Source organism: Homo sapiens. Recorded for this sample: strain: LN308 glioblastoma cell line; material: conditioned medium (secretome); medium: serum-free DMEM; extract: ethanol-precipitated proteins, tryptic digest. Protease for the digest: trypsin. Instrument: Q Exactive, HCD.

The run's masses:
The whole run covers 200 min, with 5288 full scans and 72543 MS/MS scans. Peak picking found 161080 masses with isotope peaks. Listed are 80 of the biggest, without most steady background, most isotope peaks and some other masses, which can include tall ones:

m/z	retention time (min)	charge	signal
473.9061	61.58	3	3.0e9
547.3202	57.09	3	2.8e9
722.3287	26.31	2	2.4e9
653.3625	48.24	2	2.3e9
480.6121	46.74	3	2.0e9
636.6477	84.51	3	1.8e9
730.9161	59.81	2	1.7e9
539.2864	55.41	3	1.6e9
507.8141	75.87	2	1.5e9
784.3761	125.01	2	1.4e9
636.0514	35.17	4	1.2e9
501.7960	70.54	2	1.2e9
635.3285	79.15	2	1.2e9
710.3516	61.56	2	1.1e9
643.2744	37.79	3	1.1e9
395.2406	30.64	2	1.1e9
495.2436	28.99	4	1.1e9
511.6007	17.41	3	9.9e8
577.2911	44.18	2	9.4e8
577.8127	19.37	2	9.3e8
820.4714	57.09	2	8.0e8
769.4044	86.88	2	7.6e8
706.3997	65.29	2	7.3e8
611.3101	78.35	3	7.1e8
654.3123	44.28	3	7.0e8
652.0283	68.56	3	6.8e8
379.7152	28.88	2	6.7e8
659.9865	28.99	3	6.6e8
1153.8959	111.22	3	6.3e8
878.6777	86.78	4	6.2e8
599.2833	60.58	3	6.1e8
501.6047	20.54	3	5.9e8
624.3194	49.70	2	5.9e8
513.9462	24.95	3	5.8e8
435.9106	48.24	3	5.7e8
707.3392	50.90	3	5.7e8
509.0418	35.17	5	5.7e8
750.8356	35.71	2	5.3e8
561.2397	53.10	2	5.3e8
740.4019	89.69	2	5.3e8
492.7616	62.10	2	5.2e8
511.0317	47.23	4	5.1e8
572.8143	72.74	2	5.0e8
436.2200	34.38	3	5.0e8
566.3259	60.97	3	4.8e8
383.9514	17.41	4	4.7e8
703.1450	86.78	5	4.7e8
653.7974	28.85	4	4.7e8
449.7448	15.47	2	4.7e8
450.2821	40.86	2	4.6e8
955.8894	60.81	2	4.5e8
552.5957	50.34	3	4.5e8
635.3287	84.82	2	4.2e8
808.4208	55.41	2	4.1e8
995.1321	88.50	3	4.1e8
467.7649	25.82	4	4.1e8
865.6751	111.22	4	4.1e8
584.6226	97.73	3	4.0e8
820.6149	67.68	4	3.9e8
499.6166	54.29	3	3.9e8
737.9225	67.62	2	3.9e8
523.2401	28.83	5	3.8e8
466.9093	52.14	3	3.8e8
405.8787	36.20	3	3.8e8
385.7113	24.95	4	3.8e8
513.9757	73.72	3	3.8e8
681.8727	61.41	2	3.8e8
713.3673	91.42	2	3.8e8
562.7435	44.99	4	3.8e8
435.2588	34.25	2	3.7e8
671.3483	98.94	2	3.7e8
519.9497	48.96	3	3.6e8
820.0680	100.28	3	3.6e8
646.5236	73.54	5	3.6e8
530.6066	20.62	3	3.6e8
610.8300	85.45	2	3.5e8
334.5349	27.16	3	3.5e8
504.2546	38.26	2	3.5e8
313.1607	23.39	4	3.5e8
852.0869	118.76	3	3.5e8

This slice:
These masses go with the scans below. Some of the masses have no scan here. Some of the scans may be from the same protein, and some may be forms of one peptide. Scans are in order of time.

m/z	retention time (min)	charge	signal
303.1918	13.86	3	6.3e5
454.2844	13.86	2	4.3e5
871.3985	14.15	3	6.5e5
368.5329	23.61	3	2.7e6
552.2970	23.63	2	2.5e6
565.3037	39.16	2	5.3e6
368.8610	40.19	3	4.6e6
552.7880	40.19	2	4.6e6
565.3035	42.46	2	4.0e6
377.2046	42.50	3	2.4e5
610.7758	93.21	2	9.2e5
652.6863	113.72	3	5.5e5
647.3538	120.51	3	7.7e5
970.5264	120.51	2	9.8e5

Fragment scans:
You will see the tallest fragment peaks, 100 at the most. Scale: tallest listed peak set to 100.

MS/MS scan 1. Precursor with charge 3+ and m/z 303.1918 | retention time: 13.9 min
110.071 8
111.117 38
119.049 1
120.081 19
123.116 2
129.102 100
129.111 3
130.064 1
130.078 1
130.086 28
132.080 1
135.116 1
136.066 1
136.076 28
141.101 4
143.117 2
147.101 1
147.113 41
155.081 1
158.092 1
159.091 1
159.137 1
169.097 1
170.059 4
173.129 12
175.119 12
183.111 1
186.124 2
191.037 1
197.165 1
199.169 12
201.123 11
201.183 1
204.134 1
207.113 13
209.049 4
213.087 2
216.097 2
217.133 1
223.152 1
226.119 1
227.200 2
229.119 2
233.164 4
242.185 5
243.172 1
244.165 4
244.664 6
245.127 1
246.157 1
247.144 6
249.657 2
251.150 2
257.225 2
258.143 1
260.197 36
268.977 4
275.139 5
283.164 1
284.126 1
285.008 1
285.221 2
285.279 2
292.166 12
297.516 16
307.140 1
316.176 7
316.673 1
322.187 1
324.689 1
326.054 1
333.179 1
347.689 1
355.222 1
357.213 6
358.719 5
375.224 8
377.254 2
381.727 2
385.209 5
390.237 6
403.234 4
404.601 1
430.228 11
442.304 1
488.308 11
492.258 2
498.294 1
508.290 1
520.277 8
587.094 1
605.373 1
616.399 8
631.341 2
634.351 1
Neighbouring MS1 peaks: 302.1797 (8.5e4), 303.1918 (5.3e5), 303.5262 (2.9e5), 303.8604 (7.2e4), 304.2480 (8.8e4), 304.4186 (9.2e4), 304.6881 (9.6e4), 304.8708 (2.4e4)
Peak assignments: 147.113 y1+ +K; 260.197 y2+ +I; 375.224 y3+ +D; 488.308 y4+ +L; 616.399 y5+ +K; 390.237 y6++ +Y; 292.166 b2+ +KY; 324.689 b5++ +KLD; 129.102 y1-H2O+; 130.086 y1-NH3+; 242.185 y2-H2O+; 243.172 y2-NH3+; 357.213 y3-H2O+; 381.727 y6-NH3++; 275.139 b2-NH3+; 403.234 b3-NH3+; 631.341 b5-NH3+; 316.176 b5-NH3++; 297.516 prec-NH3+++; 520.277 internal YKLD; 136.076 imm(Y)
Potential peptides:
  KYKLDIK - 99%
From: Heat shock 70 kDa protein 4 (HSPA4, P34932)

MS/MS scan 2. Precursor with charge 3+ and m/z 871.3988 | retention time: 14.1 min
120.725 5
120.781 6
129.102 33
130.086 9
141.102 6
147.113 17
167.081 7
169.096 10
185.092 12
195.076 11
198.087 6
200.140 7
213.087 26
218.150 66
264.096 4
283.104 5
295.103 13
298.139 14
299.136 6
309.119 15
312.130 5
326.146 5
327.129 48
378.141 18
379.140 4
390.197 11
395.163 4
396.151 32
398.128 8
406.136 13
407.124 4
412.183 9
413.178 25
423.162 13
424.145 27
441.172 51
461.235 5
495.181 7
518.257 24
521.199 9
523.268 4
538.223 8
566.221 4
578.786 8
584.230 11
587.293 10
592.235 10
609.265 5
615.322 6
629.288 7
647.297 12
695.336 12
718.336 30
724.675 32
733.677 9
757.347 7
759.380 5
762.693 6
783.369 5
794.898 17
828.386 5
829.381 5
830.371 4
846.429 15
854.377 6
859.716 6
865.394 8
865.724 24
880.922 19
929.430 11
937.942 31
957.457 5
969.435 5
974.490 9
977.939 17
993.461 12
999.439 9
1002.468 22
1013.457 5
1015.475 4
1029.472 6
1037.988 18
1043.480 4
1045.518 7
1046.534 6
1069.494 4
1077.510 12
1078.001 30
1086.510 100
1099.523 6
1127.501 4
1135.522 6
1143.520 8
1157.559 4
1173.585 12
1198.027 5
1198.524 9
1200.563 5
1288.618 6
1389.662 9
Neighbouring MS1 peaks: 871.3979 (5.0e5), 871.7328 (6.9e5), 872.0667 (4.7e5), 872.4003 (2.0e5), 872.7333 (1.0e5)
Peak assignments: 147.113 y1+ +K; 218.150 y2+ +A; 390.197 y4+ +GD; 461.235 y5+ +A; 518.257 y6+ +G; 647.297 y7+ +E; 718.336 y8+ +A; 846.429 y9+ +K; 974.490 y10+ +Q; 1045.518 y11+ +A; 523.268 y11++; 1173.585 y12+ +Q; 587.293 y12++; 1288.618 y13+ +D; 1389.662 y14+ +T; 695.336 y14++; 759.380 y15++ +K; 794.898 y16++ +A; 880.922 y18++ +GD; 937.942 y19++ +N; 1002.468 y20++ +E; 1037.988 y21++ +A; 1086.510 y22++ +P; 1143.520 y23++ +N; 762.693 y23+++; 1200.563 y24++ +N; 213.087 b2+ +[Delta:H(2)C(2)]-EG; 327.129 b3+ +N; 441.172 b4+ +N; 538.223 b5+ +P; 609.265 b6+ +A; 1198.027 b24++; 129.102 y1-H2O+; 130.086 y1-NH3+; 200.140 y2-H2O+; 629.288 y7-H2O+; 957.457 y10-NH3+; 578.786 y12-NH3++; 929.430 y19-NH3++; 993.461 y20-H2O++; 1029.472 y21-NH3++; 1077.510 y22-H2O++; 1078.001 y22-NH3++; 195.076 b2-H2O+; 309.119 b3-H2O+; 423.162 b4-H2O+; 424.145 b4-NH3+; 521.199 b5-NH3+; 592.235 b6-NH3+; 185.092 a2+; 299.136 a3+; 413.178 a4+; 865.394 prec-H2O+++; 865.724 prec-NH3+++; 141.102 internal PA-CO; 169.096 internal PA; 298.139 internal PAE; 326.146 internal NNP; 412.183 internal NPAE; 584.230 internal PAENGD; 1198.524 b24++ iso1
Potential peptides:
  [Delta:H(2)C(2)]-EGNNPAENGDAKTDQAQKAEGAGDAK - 90%
From: Non-histone chromosomal protein HMG-17 (HMGN2, P05204)

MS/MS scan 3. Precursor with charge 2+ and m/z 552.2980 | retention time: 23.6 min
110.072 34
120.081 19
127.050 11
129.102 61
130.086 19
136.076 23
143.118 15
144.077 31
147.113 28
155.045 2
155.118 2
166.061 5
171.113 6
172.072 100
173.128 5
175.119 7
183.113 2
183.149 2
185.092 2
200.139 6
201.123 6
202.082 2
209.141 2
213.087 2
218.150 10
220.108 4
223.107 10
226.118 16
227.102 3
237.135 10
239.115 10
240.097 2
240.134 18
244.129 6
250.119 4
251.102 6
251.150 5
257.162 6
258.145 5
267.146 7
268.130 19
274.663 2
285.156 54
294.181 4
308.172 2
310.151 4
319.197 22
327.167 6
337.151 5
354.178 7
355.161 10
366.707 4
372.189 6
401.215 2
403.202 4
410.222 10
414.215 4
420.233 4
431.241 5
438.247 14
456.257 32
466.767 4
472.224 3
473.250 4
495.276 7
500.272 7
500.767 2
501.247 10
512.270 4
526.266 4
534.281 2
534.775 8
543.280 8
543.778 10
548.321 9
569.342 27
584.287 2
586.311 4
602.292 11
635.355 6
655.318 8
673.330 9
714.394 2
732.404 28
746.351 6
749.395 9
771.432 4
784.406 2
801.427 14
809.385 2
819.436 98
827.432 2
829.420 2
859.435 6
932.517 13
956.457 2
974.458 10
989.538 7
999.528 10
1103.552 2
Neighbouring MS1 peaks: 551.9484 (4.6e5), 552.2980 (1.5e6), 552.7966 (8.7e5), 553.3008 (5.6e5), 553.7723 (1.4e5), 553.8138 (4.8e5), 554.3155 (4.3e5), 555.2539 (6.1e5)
Peak assignments: 147.113 y1+ +K; 218.150 y2+ +A; 319.197 y3+ +T; 456.257 y4+ +H; 569.342 y5+ +L; 732.404 y6+ +Y; 366.707 y6++; 819.436 y7+ +S; 410.222 y7++; 932.517 y8+ +L; 466.767 y8++; 989.538 y9+ +G; 495.276 y9++; 172.072 b2+ +NG; 285.156 b3+ +L; 372.189 b4+ +S; 129.102 y1-H2O+; 130.086 y1-NH3+; 200.139 y2-H2O+; 201.123 y2-NH3+; 438.247 y4-H2O+; 714.394 y6-H2O+; 801.427 y7-H2O+; 401.215 y7-H2O++; 155.045 b2-NH3+; 267.146 b3-H2O+; 268.130 b3-NH3+; 354.178 b4-H2O+; 355.161 b4-NH3+; 144.077 a2+; 257.162 a3+; 543.778 prec-NH3++; 143.118 internal GL-CO; 171.113 internal GL; 223.107 internal SY-CO; 239.115 internal HT; 240.134 internal GLS-H2O; 251.102 internal SY; 251.150 internal LH; 258.145 internal GLS; 310.151 internal HTA; 414.215 internal YLH; 501.247 internal SYLH; 110.072 imm(H); 136.076 imm(Y)
Potential peptides:
  NGLSYLHTAK - 99%
From: Fibrillin-2 (FBN2, P35556)

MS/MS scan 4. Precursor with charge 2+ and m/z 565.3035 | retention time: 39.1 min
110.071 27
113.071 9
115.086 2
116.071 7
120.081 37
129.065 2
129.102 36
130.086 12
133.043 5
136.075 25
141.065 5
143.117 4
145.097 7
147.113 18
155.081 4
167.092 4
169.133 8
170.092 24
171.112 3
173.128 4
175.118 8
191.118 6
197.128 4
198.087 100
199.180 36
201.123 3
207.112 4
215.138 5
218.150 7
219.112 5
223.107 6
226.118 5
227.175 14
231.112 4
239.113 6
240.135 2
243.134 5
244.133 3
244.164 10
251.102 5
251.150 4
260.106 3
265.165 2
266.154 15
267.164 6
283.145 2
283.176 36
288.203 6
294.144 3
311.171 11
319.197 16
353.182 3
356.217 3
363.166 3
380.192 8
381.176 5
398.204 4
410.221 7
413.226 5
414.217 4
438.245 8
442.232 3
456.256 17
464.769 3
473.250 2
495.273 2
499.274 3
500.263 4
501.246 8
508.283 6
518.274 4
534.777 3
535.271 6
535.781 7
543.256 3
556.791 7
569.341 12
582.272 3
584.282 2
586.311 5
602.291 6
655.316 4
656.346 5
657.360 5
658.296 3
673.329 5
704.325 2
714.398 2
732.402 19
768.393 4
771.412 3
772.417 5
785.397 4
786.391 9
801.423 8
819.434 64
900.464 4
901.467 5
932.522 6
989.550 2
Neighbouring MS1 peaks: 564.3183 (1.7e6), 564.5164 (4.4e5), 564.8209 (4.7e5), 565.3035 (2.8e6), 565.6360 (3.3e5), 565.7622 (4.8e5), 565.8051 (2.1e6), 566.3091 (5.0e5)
Relative to scan 3, this peptide measures about 26.01 Da heavier. Shared peaks include that scan's y4+, y5+, y6+, y7+, y7++, y8+, y9+ and y9++. Moved by the same mass: scan 3's b2+ to 198.087, b3+ to 311.171, b4+ to 398.204.
Peak assignments: 147.113 y1+ +K; 218.150 y2+ +A; 319.197 y3+ +T; 456.256 y4+ +H; 569.341 y5+ +L; 732.402 y6+ +Y; 819.434 y7+ +S; 410.221 y7++; 932.522 y8+ +L; 989.550 y9+ +G; 495.273 y9++; 141.065 b1+ +[Delta:H(2)C(2)]-N; 198.087 b2+ +G; 311.171 b3+ +L; 398.204 b4+ +S; 129.102 y1-H2O+; 130.086 y1-NH3+; 201.123 y2-NH3+; 438.245 y4-H2O+; 714.398 y6-H2O+; 801.423 y7-H2O+; 294.144 b3-NH3+; 380.192 b4-H2O+; 381.176 b4-NH3+; 543.256 b5-H2O+; 656.346 b6-H2O+; 113.071 a1+; 170.092 a2+; 283.176 a3+; 556.791 prec-NH3++; 143.117 internal GL-CO; 171.112 internal GL; 223.107 internal SY-CO; 239.113 internal HT; 251.102 internal SY; 251.150 internal LH; 501.246 internal SYLH; 110.071 imm(H); 136.075 imm(Y)
Potential peptides:
  [Delta:H(2)C(2)]-NGLSYLHTAK - 85%
  something else - 15%
From: Fibrillin-2 (FBN2, P35556)

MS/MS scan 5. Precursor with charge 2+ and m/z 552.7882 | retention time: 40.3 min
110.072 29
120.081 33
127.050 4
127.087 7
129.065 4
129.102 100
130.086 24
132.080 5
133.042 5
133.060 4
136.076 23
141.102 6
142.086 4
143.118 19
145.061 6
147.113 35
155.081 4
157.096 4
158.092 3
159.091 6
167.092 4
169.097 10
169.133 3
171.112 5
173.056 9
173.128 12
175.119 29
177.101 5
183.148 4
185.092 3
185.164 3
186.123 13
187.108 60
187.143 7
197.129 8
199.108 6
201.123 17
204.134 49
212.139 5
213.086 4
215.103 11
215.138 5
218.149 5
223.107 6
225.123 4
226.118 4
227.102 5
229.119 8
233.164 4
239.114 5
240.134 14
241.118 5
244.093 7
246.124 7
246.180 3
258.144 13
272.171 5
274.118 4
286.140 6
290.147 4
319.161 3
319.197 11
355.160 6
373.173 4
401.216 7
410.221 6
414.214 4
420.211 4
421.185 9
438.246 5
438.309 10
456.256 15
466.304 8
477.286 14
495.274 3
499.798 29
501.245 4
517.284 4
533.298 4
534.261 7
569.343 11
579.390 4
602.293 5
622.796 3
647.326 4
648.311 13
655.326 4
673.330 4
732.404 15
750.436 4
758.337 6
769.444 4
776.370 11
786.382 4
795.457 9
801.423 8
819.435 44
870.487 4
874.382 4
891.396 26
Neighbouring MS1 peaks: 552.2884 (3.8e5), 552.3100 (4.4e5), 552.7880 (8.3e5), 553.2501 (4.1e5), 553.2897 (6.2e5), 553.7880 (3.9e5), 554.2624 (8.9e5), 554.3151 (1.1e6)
Against scan 3, the neutral mass is about 0.98 Da heavier. Recurring here: that scan's y2+, y3+, y4+, y5+, y6+, y7+, y7++ and y9++. Moved by the same mass: that scan's b2+ to 173.056, b3+ to 286.140, b4+ to 373.173.
Peak assignments: 147.113 y1+ +K; 218.149 y2+ +A; 319.197 y3+ +T; 456.256 y4+ +H; 569.343 y5+ +L; 732.404 y6+ +Y; 819.435 y7+ +S; 410.221 y7++; 495.274 y9++ +GL; 173.056 b2+ +N[Deamidated]G; 286.140 b3+ +L; 373.173 b4+ +S; 786.382 b7+ +YLH; 129.102 y1-H2O+; 130.086 y1-NH3+; 201.123 y2-NH3+; 438.246 y4-H2O+; 801.423 y7-H2O+; 401.216 y7-H2O++; 355.160 b4-H2O+; 145.061 a2+; 258.144 a3+; 414.214 internal YLH; 501.245 internal SYLH; 110.072 imm(H); 136.076 imm(Y)
Potential peptides:
  N[Deamidated]GLSYLHTAK - 99%
From: Fibrillin-2 (FBN2, P35556)

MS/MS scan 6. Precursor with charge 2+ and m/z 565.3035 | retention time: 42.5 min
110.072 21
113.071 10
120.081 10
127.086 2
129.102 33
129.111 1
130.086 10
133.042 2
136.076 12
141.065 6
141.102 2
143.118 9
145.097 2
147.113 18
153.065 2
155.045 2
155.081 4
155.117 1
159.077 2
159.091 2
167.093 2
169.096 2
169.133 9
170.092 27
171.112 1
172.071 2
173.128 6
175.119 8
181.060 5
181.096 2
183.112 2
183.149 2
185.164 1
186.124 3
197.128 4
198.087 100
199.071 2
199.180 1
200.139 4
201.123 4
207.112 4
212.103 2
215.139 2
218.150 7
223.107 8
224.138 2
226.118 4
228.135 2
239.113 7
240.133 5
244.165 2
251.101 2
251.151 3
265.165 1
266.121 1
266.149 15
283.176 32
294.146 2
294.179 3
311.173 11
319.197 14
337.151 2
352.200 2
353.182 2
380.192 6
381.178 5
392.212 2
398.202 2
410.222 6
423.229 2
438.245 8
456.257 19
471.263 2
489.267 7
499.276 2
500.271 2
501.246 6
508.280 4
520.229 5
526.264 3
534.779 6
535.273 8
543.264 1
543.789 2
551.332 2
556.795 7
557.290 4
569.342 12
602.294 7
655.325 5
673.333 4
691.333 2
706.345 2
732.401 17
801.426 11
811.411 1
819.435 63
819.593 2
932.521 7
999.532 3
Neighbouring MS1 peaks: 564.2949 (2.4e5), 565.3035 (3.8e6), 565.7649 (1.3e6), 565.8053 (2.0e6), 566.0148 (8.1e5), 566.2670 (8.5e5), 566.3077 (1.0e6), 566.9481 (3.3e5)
Same precursor as scan 4, but 3 min later. Shared peaks include scan 4's y2+, y3+, y4+, y5+, y6+, y7+, y7++ and y8+.
Peak assignments: 147.113 y1+ +K; 218.150 y2+ +A; 319.197 y3+ +T; 456.257 y4+ +H; 569.342 y5+ +L; 732.401 y6+ +Y; 819.435 y7+ +S; 410.222 y7++; 932.521 y8+ +L; 141.065 b1+ +[Delta:H(2)C(2)]-N; 198.087 b2+ +G; 311.173 b3+ +L; 398.202 b4+ +S; 811.411 b7+ +YLH; 129.102 y1-H2O+; 130.086 y1-NH3+; 200.139 y2-H2O+; 201.123 y2-NH3+; 438.245 y4-H2O+; 551.332 y5-H2O+; 801.426 y7-H2O+; 181.060 b2-NH3+; 294.146 b3-NH3+; 380.192 b4-H2O+; 381.178 b4-NH3+; 113.071 a1+; 170.092 a2+; 283.176 a3+; 556.795 prec-NH3++; 143.118 internal GL-CO; 171.112 internal GL; 223.107 internal SY-CO; 239.113 internal HT; 251.101 internal SY; 251.151 internal LH; 352.200 internal LHT; 501.246 internal SYLH; 110.072 imm(H); 136.076 imm(Y)
Potential peptides:
  [Delta:H(2)C(2)]-NGLSYLHTAK - 85%
  something else - 15%
From: Fibrillin-2 (FBN2, P35556)

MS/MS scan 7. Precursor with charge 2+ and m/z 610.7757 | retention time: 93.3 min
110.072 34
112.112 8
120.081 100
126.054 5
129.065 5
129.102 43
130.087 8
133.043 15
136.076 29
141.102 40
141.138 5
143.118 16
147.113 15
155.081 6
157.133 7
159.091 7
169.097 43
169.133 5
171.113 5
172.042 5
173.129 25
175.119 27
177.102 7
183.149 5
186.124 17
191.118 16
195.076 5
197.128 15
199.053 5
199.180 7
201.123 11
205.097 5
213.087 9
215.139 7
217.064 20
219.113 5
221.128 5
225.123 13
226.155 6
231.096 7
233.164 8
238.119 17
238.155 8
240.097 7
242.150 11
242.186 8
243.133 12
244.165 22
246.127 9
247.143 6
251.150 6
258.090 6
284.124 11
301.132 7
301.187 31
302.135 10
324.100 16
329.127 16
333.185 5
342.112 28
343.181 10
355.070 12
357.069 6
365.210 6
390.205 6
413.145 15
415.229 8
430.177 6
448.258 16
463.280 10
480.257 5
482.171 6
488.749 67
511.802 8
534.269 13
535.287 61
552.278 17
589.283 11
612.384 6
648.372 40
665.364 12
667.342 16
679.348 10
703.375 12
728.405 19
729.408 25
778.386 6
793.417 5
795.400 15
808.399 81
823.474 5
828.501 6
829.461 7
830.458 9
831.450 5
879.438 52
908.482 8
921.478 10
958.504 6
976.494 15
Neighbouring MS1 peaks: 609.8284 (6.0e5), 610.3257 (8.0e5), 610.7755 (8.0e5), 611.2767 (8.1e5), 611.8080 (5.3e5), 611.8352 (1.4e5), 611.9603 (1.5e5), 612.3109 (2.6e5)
Peak assignments: 147.113 y1+ +K; 244.165 y2+ +P; 301.187 y3+ +G; 448.258 y4+ +F; 535.287 y5+ +S; 648.372 y6+ +I; 808.399 y7+ +C[Carbamidomethyl]; 879.438 y8+ +A; 976.494 y9+ +P; 488.749 y9++; 342.112 b3+ +C[Pyro-carbamidomethyl]TP; 413.145 b4+ +A; 129.102 y1-H2O+; 130.087 y1-NH3+; 226.155 y2-H2O+; 324.100 b3-H2O+; 217.064 a2+; 329.127 internal PAC[Carbamidomethyl]; 430.177 internal TPAC[Carbamidomethyl]; 120.081 imm(F); 133.043 imm(C(cam))
Potential peptides:
  C[Pyro-carbamidomethyl]TPAC[Carbamidomethyl]ISFGPK - 75%
  something else - 25%
From: Heat shock 70 kDa protein 4 (HSPA4, P34932), if the peptide is right

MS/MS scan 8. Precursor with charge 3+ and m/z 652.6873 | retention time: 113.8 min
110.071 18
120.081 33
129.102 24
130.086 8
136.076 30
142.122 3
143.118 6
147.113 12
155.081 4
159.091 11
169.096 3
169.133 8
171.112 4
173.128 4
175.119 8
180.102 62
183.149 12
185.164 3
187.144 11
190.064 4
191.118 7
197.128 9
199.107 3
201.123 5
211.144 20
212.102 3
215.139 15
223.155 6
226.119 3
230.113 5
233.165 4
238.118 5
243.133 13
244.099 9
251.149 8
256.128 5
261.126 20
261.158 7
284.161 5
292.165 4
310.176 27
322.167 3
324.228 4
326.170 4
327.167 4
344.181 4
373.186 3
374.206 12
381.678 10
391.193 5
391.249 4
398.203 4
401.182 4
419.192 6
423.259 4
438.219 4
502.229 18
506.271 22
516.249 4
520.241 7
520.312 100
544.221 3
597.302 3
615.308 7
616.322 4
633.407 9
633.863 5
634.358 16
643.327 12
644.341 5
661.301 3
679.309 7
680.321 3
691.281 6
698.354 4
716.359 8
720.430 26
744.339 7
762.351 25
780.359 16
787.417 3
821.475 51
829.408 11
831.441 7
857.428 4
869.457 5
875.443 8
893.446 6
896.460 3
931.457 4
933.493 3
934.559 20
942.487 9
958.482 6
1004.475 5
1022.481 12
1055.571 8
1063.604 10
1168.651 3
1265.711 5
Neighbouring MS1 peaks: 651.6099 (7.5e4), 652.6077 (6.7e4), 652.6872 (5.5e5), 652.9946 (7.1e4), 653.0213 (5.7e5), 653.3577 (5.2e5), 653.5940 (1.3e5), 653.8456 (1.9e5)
Peak assignments: 147.113 y1+ +K; 310.176 y2+ +Y; 423.259 y3+ +L; 520.312 y4+ +P; 720.430 y6+ +SI; 821.475 y7+ +T; 934.559 y8+ +I; 1063.604 y9+ +E; 261.126 b2+ +LM[Oxidation]; 516.249 b5+ +PGT; 679.309 b6+ +Y; 780.359 b7+ +T; 893.446 b8+ +L; 1022.481 b9+ +E; 129.102 y1-H2O+; 130.086 y1-NH3+; 292.165 y2-H2O+; 197.128 b2-CH4SO+; 615.308 b6-CH4SO+; 661.301 b6-H2O+; 716.359 b7-CH4SO+; 762.351 b7-H2O+; 958.482 b9-CH4SO+; 1004.475 b9-H2O+; 238.118 internal PGT-H2O; 256.128 internal PGT; 324.228 internal IPL; 326.170 internal TLE-H2O; 344.181 internal TLE; 374.206 internal PLY; 419.192 internal PGTY; 520.241 internal PGTYT; 136.076 imm(Y)
Potential peptides:
  LM[Oxidation]PGTYTLEITSIPLYK - 99%
From: Fibrillin-2 (FBN2, P35556)

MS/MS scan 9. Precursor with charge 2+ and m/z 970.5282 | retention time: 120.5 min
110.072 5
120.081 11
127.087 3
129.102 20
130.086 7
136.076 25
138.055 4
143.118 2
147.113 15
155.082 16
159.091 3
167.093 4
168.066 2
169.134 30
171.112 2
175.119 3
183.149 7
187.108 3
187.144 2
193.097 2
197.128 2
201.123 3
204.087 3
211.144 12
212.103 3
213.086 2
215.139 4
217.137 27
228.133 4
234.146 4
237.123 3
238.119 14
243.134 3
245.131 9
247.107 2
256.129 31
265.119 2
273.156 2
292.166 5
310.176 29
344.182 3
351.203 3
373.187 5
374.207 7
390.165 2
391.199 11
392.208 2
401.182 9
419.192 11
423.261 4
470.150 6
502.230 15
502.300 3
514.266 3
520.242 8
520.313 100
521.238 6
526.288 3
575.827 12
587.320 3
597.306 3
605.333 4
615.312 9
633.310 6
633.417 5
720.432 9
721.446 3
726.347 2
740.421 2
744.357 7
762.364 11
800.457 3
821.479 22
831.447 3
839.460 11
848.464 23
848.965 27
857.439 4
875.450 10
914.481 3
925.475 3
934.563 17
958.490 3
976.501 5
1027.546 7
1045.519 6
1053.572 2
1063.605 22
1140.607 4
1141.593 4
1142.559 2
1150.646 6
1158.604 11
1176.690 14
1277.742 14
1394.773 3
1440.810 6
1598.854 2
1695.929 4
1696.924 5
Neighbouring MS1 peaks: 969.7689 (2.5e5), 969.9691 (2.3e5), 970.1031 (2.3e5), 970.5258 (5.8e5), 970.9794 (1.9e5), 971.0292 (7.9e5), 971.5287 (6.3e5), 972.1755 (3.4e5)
Against scan 8, the neutral mass is about 16.00 Da lighter. Recurring here: scan 8's y1+, y2+, y3+, y4+, y6+, y7+, y8+ and y9+. Shifted by that mass: that scan's b2+ to 245.131.
Peak assignments: 147.113 y1+ +K; 310.176 y2+ +Y; 423.261 y3+ +L; 520.313 y4+ +P; 720.432 y6+ +SI; 821.479 y7+ +T; 934.563 y8+ +I; 1063.605 y9+ +E; 1176.690 y10+ +L; 1277.742 y11+ +T; 1440.810 y12+ +Y; 1695.929 y15+ +PGT; 848.464 y15++; 245.131 b2+ +LM; 129.102 y1-H2O+; 130.086 y1-NH3+; 292.166 y2-H2O+; 502.300 y4-H2O+; 839.460 y15-H2O++; 217.137 a2+; 127.087 internal PG-CO; 155.082 internal PG; 183.149 internal IP-CO; 187.144 internal TL-CO; 197.128 internal TL-H2O; 201.123 internal SI; 211.144 internal IP; 215.139 internal TL; 237.123 internal TY-CO; 238.119 internal PGT-H2O; 243.134 internal LE; 247.107 internal TY-H2O; 256.129 internal PGT; 265.119 internal TY; 344.182 internal TLE; 374.207 internal PLY; 419.192 internal PGTY; 520.242 internal PGTYT; 136.076 imm(Y); 848.965 y15++ iso1; 1696.924 y15+ iso1
Potential peptides:
  LMPGTYTLEITSIPLYK - 99%
From: Fibrillin-2 (FBN2, P35556)

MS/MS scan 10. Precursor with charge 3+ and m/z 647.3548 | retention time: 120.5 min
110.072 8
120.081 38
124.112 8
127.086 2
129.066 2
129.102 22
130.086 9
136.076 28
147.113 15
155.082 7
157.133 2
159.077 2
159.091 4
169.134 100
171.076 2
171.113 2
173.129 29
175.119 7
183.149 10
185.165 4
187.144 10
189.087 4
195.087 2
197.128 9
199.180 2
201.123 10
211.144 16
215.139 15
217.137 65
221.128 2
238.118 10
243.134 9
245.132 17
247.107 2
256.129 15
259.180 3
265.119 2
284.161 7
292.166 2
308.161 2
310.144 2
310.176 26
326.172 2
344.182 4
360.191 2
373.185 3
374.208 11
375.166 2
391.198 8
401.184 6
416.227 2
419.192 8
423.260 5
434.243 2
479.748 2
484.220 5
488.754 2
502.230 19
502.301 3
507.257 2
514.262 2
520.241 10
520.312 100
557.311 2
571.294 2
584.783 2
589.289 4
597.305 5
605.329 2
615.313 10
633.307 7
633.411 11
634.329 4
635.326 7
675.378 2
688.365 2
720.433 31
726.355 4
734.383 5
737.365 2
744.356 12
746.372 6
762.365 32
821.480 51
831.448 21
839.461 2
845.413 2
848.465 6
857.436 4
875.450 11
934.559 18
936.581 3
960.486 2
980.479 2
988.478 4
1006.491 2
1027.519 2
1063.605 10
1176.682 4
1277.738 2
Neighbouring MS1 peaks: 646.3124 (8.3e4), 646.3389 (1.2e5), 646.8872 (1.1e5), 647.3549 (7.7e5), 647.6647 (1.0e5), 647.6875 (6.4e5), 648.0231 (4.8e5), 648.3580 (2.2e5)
The same neutral mass as scan 9, at another charge and at about the same time. Shared peaks include that scan's y4+, y6+, y7+, y8+, y9+, y10+, y11+ and y15++.
Peak assignments: 147.113 y1+ +K; 310.176 y2+ +Y; 423.260 y3+ +L; 520.312 y4+ +P; 720.433 y6+ +SI; 821.480 y7+ +T; 934.559 y8+ +I; 1063.605 y9+ +E; 1176.682 y10+ +L; 1277.738 y11+ +T; 848.465 y15++; 245.132 b2+ +LM; 1006.491 b9+; 129.102 y1-H2O+; 130.086 y1-NH3+; 292.166 y2-H2O+; 502.301 y4-H2O+; 839.461 y15-H2O++; 988.478 b9-H2O+; 217.137 a2+; 238.118 internal PGT-H2O; 256.129 internal PGT; 326.172 internal TLE-H2O; 344.182 internal TLE; 374.208 internal PLY; 419.192 internal PGTY; 520.241 internal PGTYT; 136.076 imm(Y)
Potential peptides:
  LMPGTYTLEITSIPLYK - 99%
From: Fibrillin-2 (FBN2, P35556)

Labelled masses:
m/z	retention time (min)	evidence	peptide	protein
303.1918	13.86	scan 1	KYKLDIK	HSPA4
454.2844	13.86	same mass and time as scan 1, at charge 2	KYKLDIK	HSPA4
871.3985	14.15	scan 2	[Delta:H(2)C(2)]-EGNNPAENGDAKTDQAQKAEGAGDAK	HMGN2
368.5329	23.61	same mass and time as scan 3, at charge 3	NGLSYLHTAK	FBN2
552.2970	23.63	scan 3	NGLSYLHTAK	FBN2
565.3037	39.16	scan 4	[Delta:H(2)C(2)]-NGLSYLHTAK	FBN2
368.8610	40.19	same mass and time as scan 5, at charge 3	N[Deamidated]GLSYLHTAK	FBN2
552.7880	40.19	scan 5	N[Deamidated]GLSYLHTAK	FBN2
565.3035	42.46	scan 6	[Delta:H(2)C(2)]-NGLSYLHTAK	FBN2
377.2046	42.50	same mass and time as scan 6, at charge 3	[Delta:H(2)C(2)]-NGLSYLHTAK	FBN2
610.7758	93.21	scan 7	C[Pyro-carbamidomethyl]TPAC[Carbamidomethyl]ISFGPK (uncertain)	HSPA4, if the peptide is right
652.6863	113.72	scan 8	LM[Oxidation]PGTYTLEITSIPLYK	FBN2
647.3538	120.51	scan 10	LMPGTYTLEITSIPLYK	FBN2
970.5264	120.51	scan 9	LMPGTYTLEITSIPLYK	FBN2

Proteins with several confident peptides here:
- Scans 3, 4, 5, 6, 8, 9 and 10: 2 peptides of Fibrillin-2 (FBN2, P35556). These scans cover residues 2851-2860 and 2863-2879 of its 2912 residues.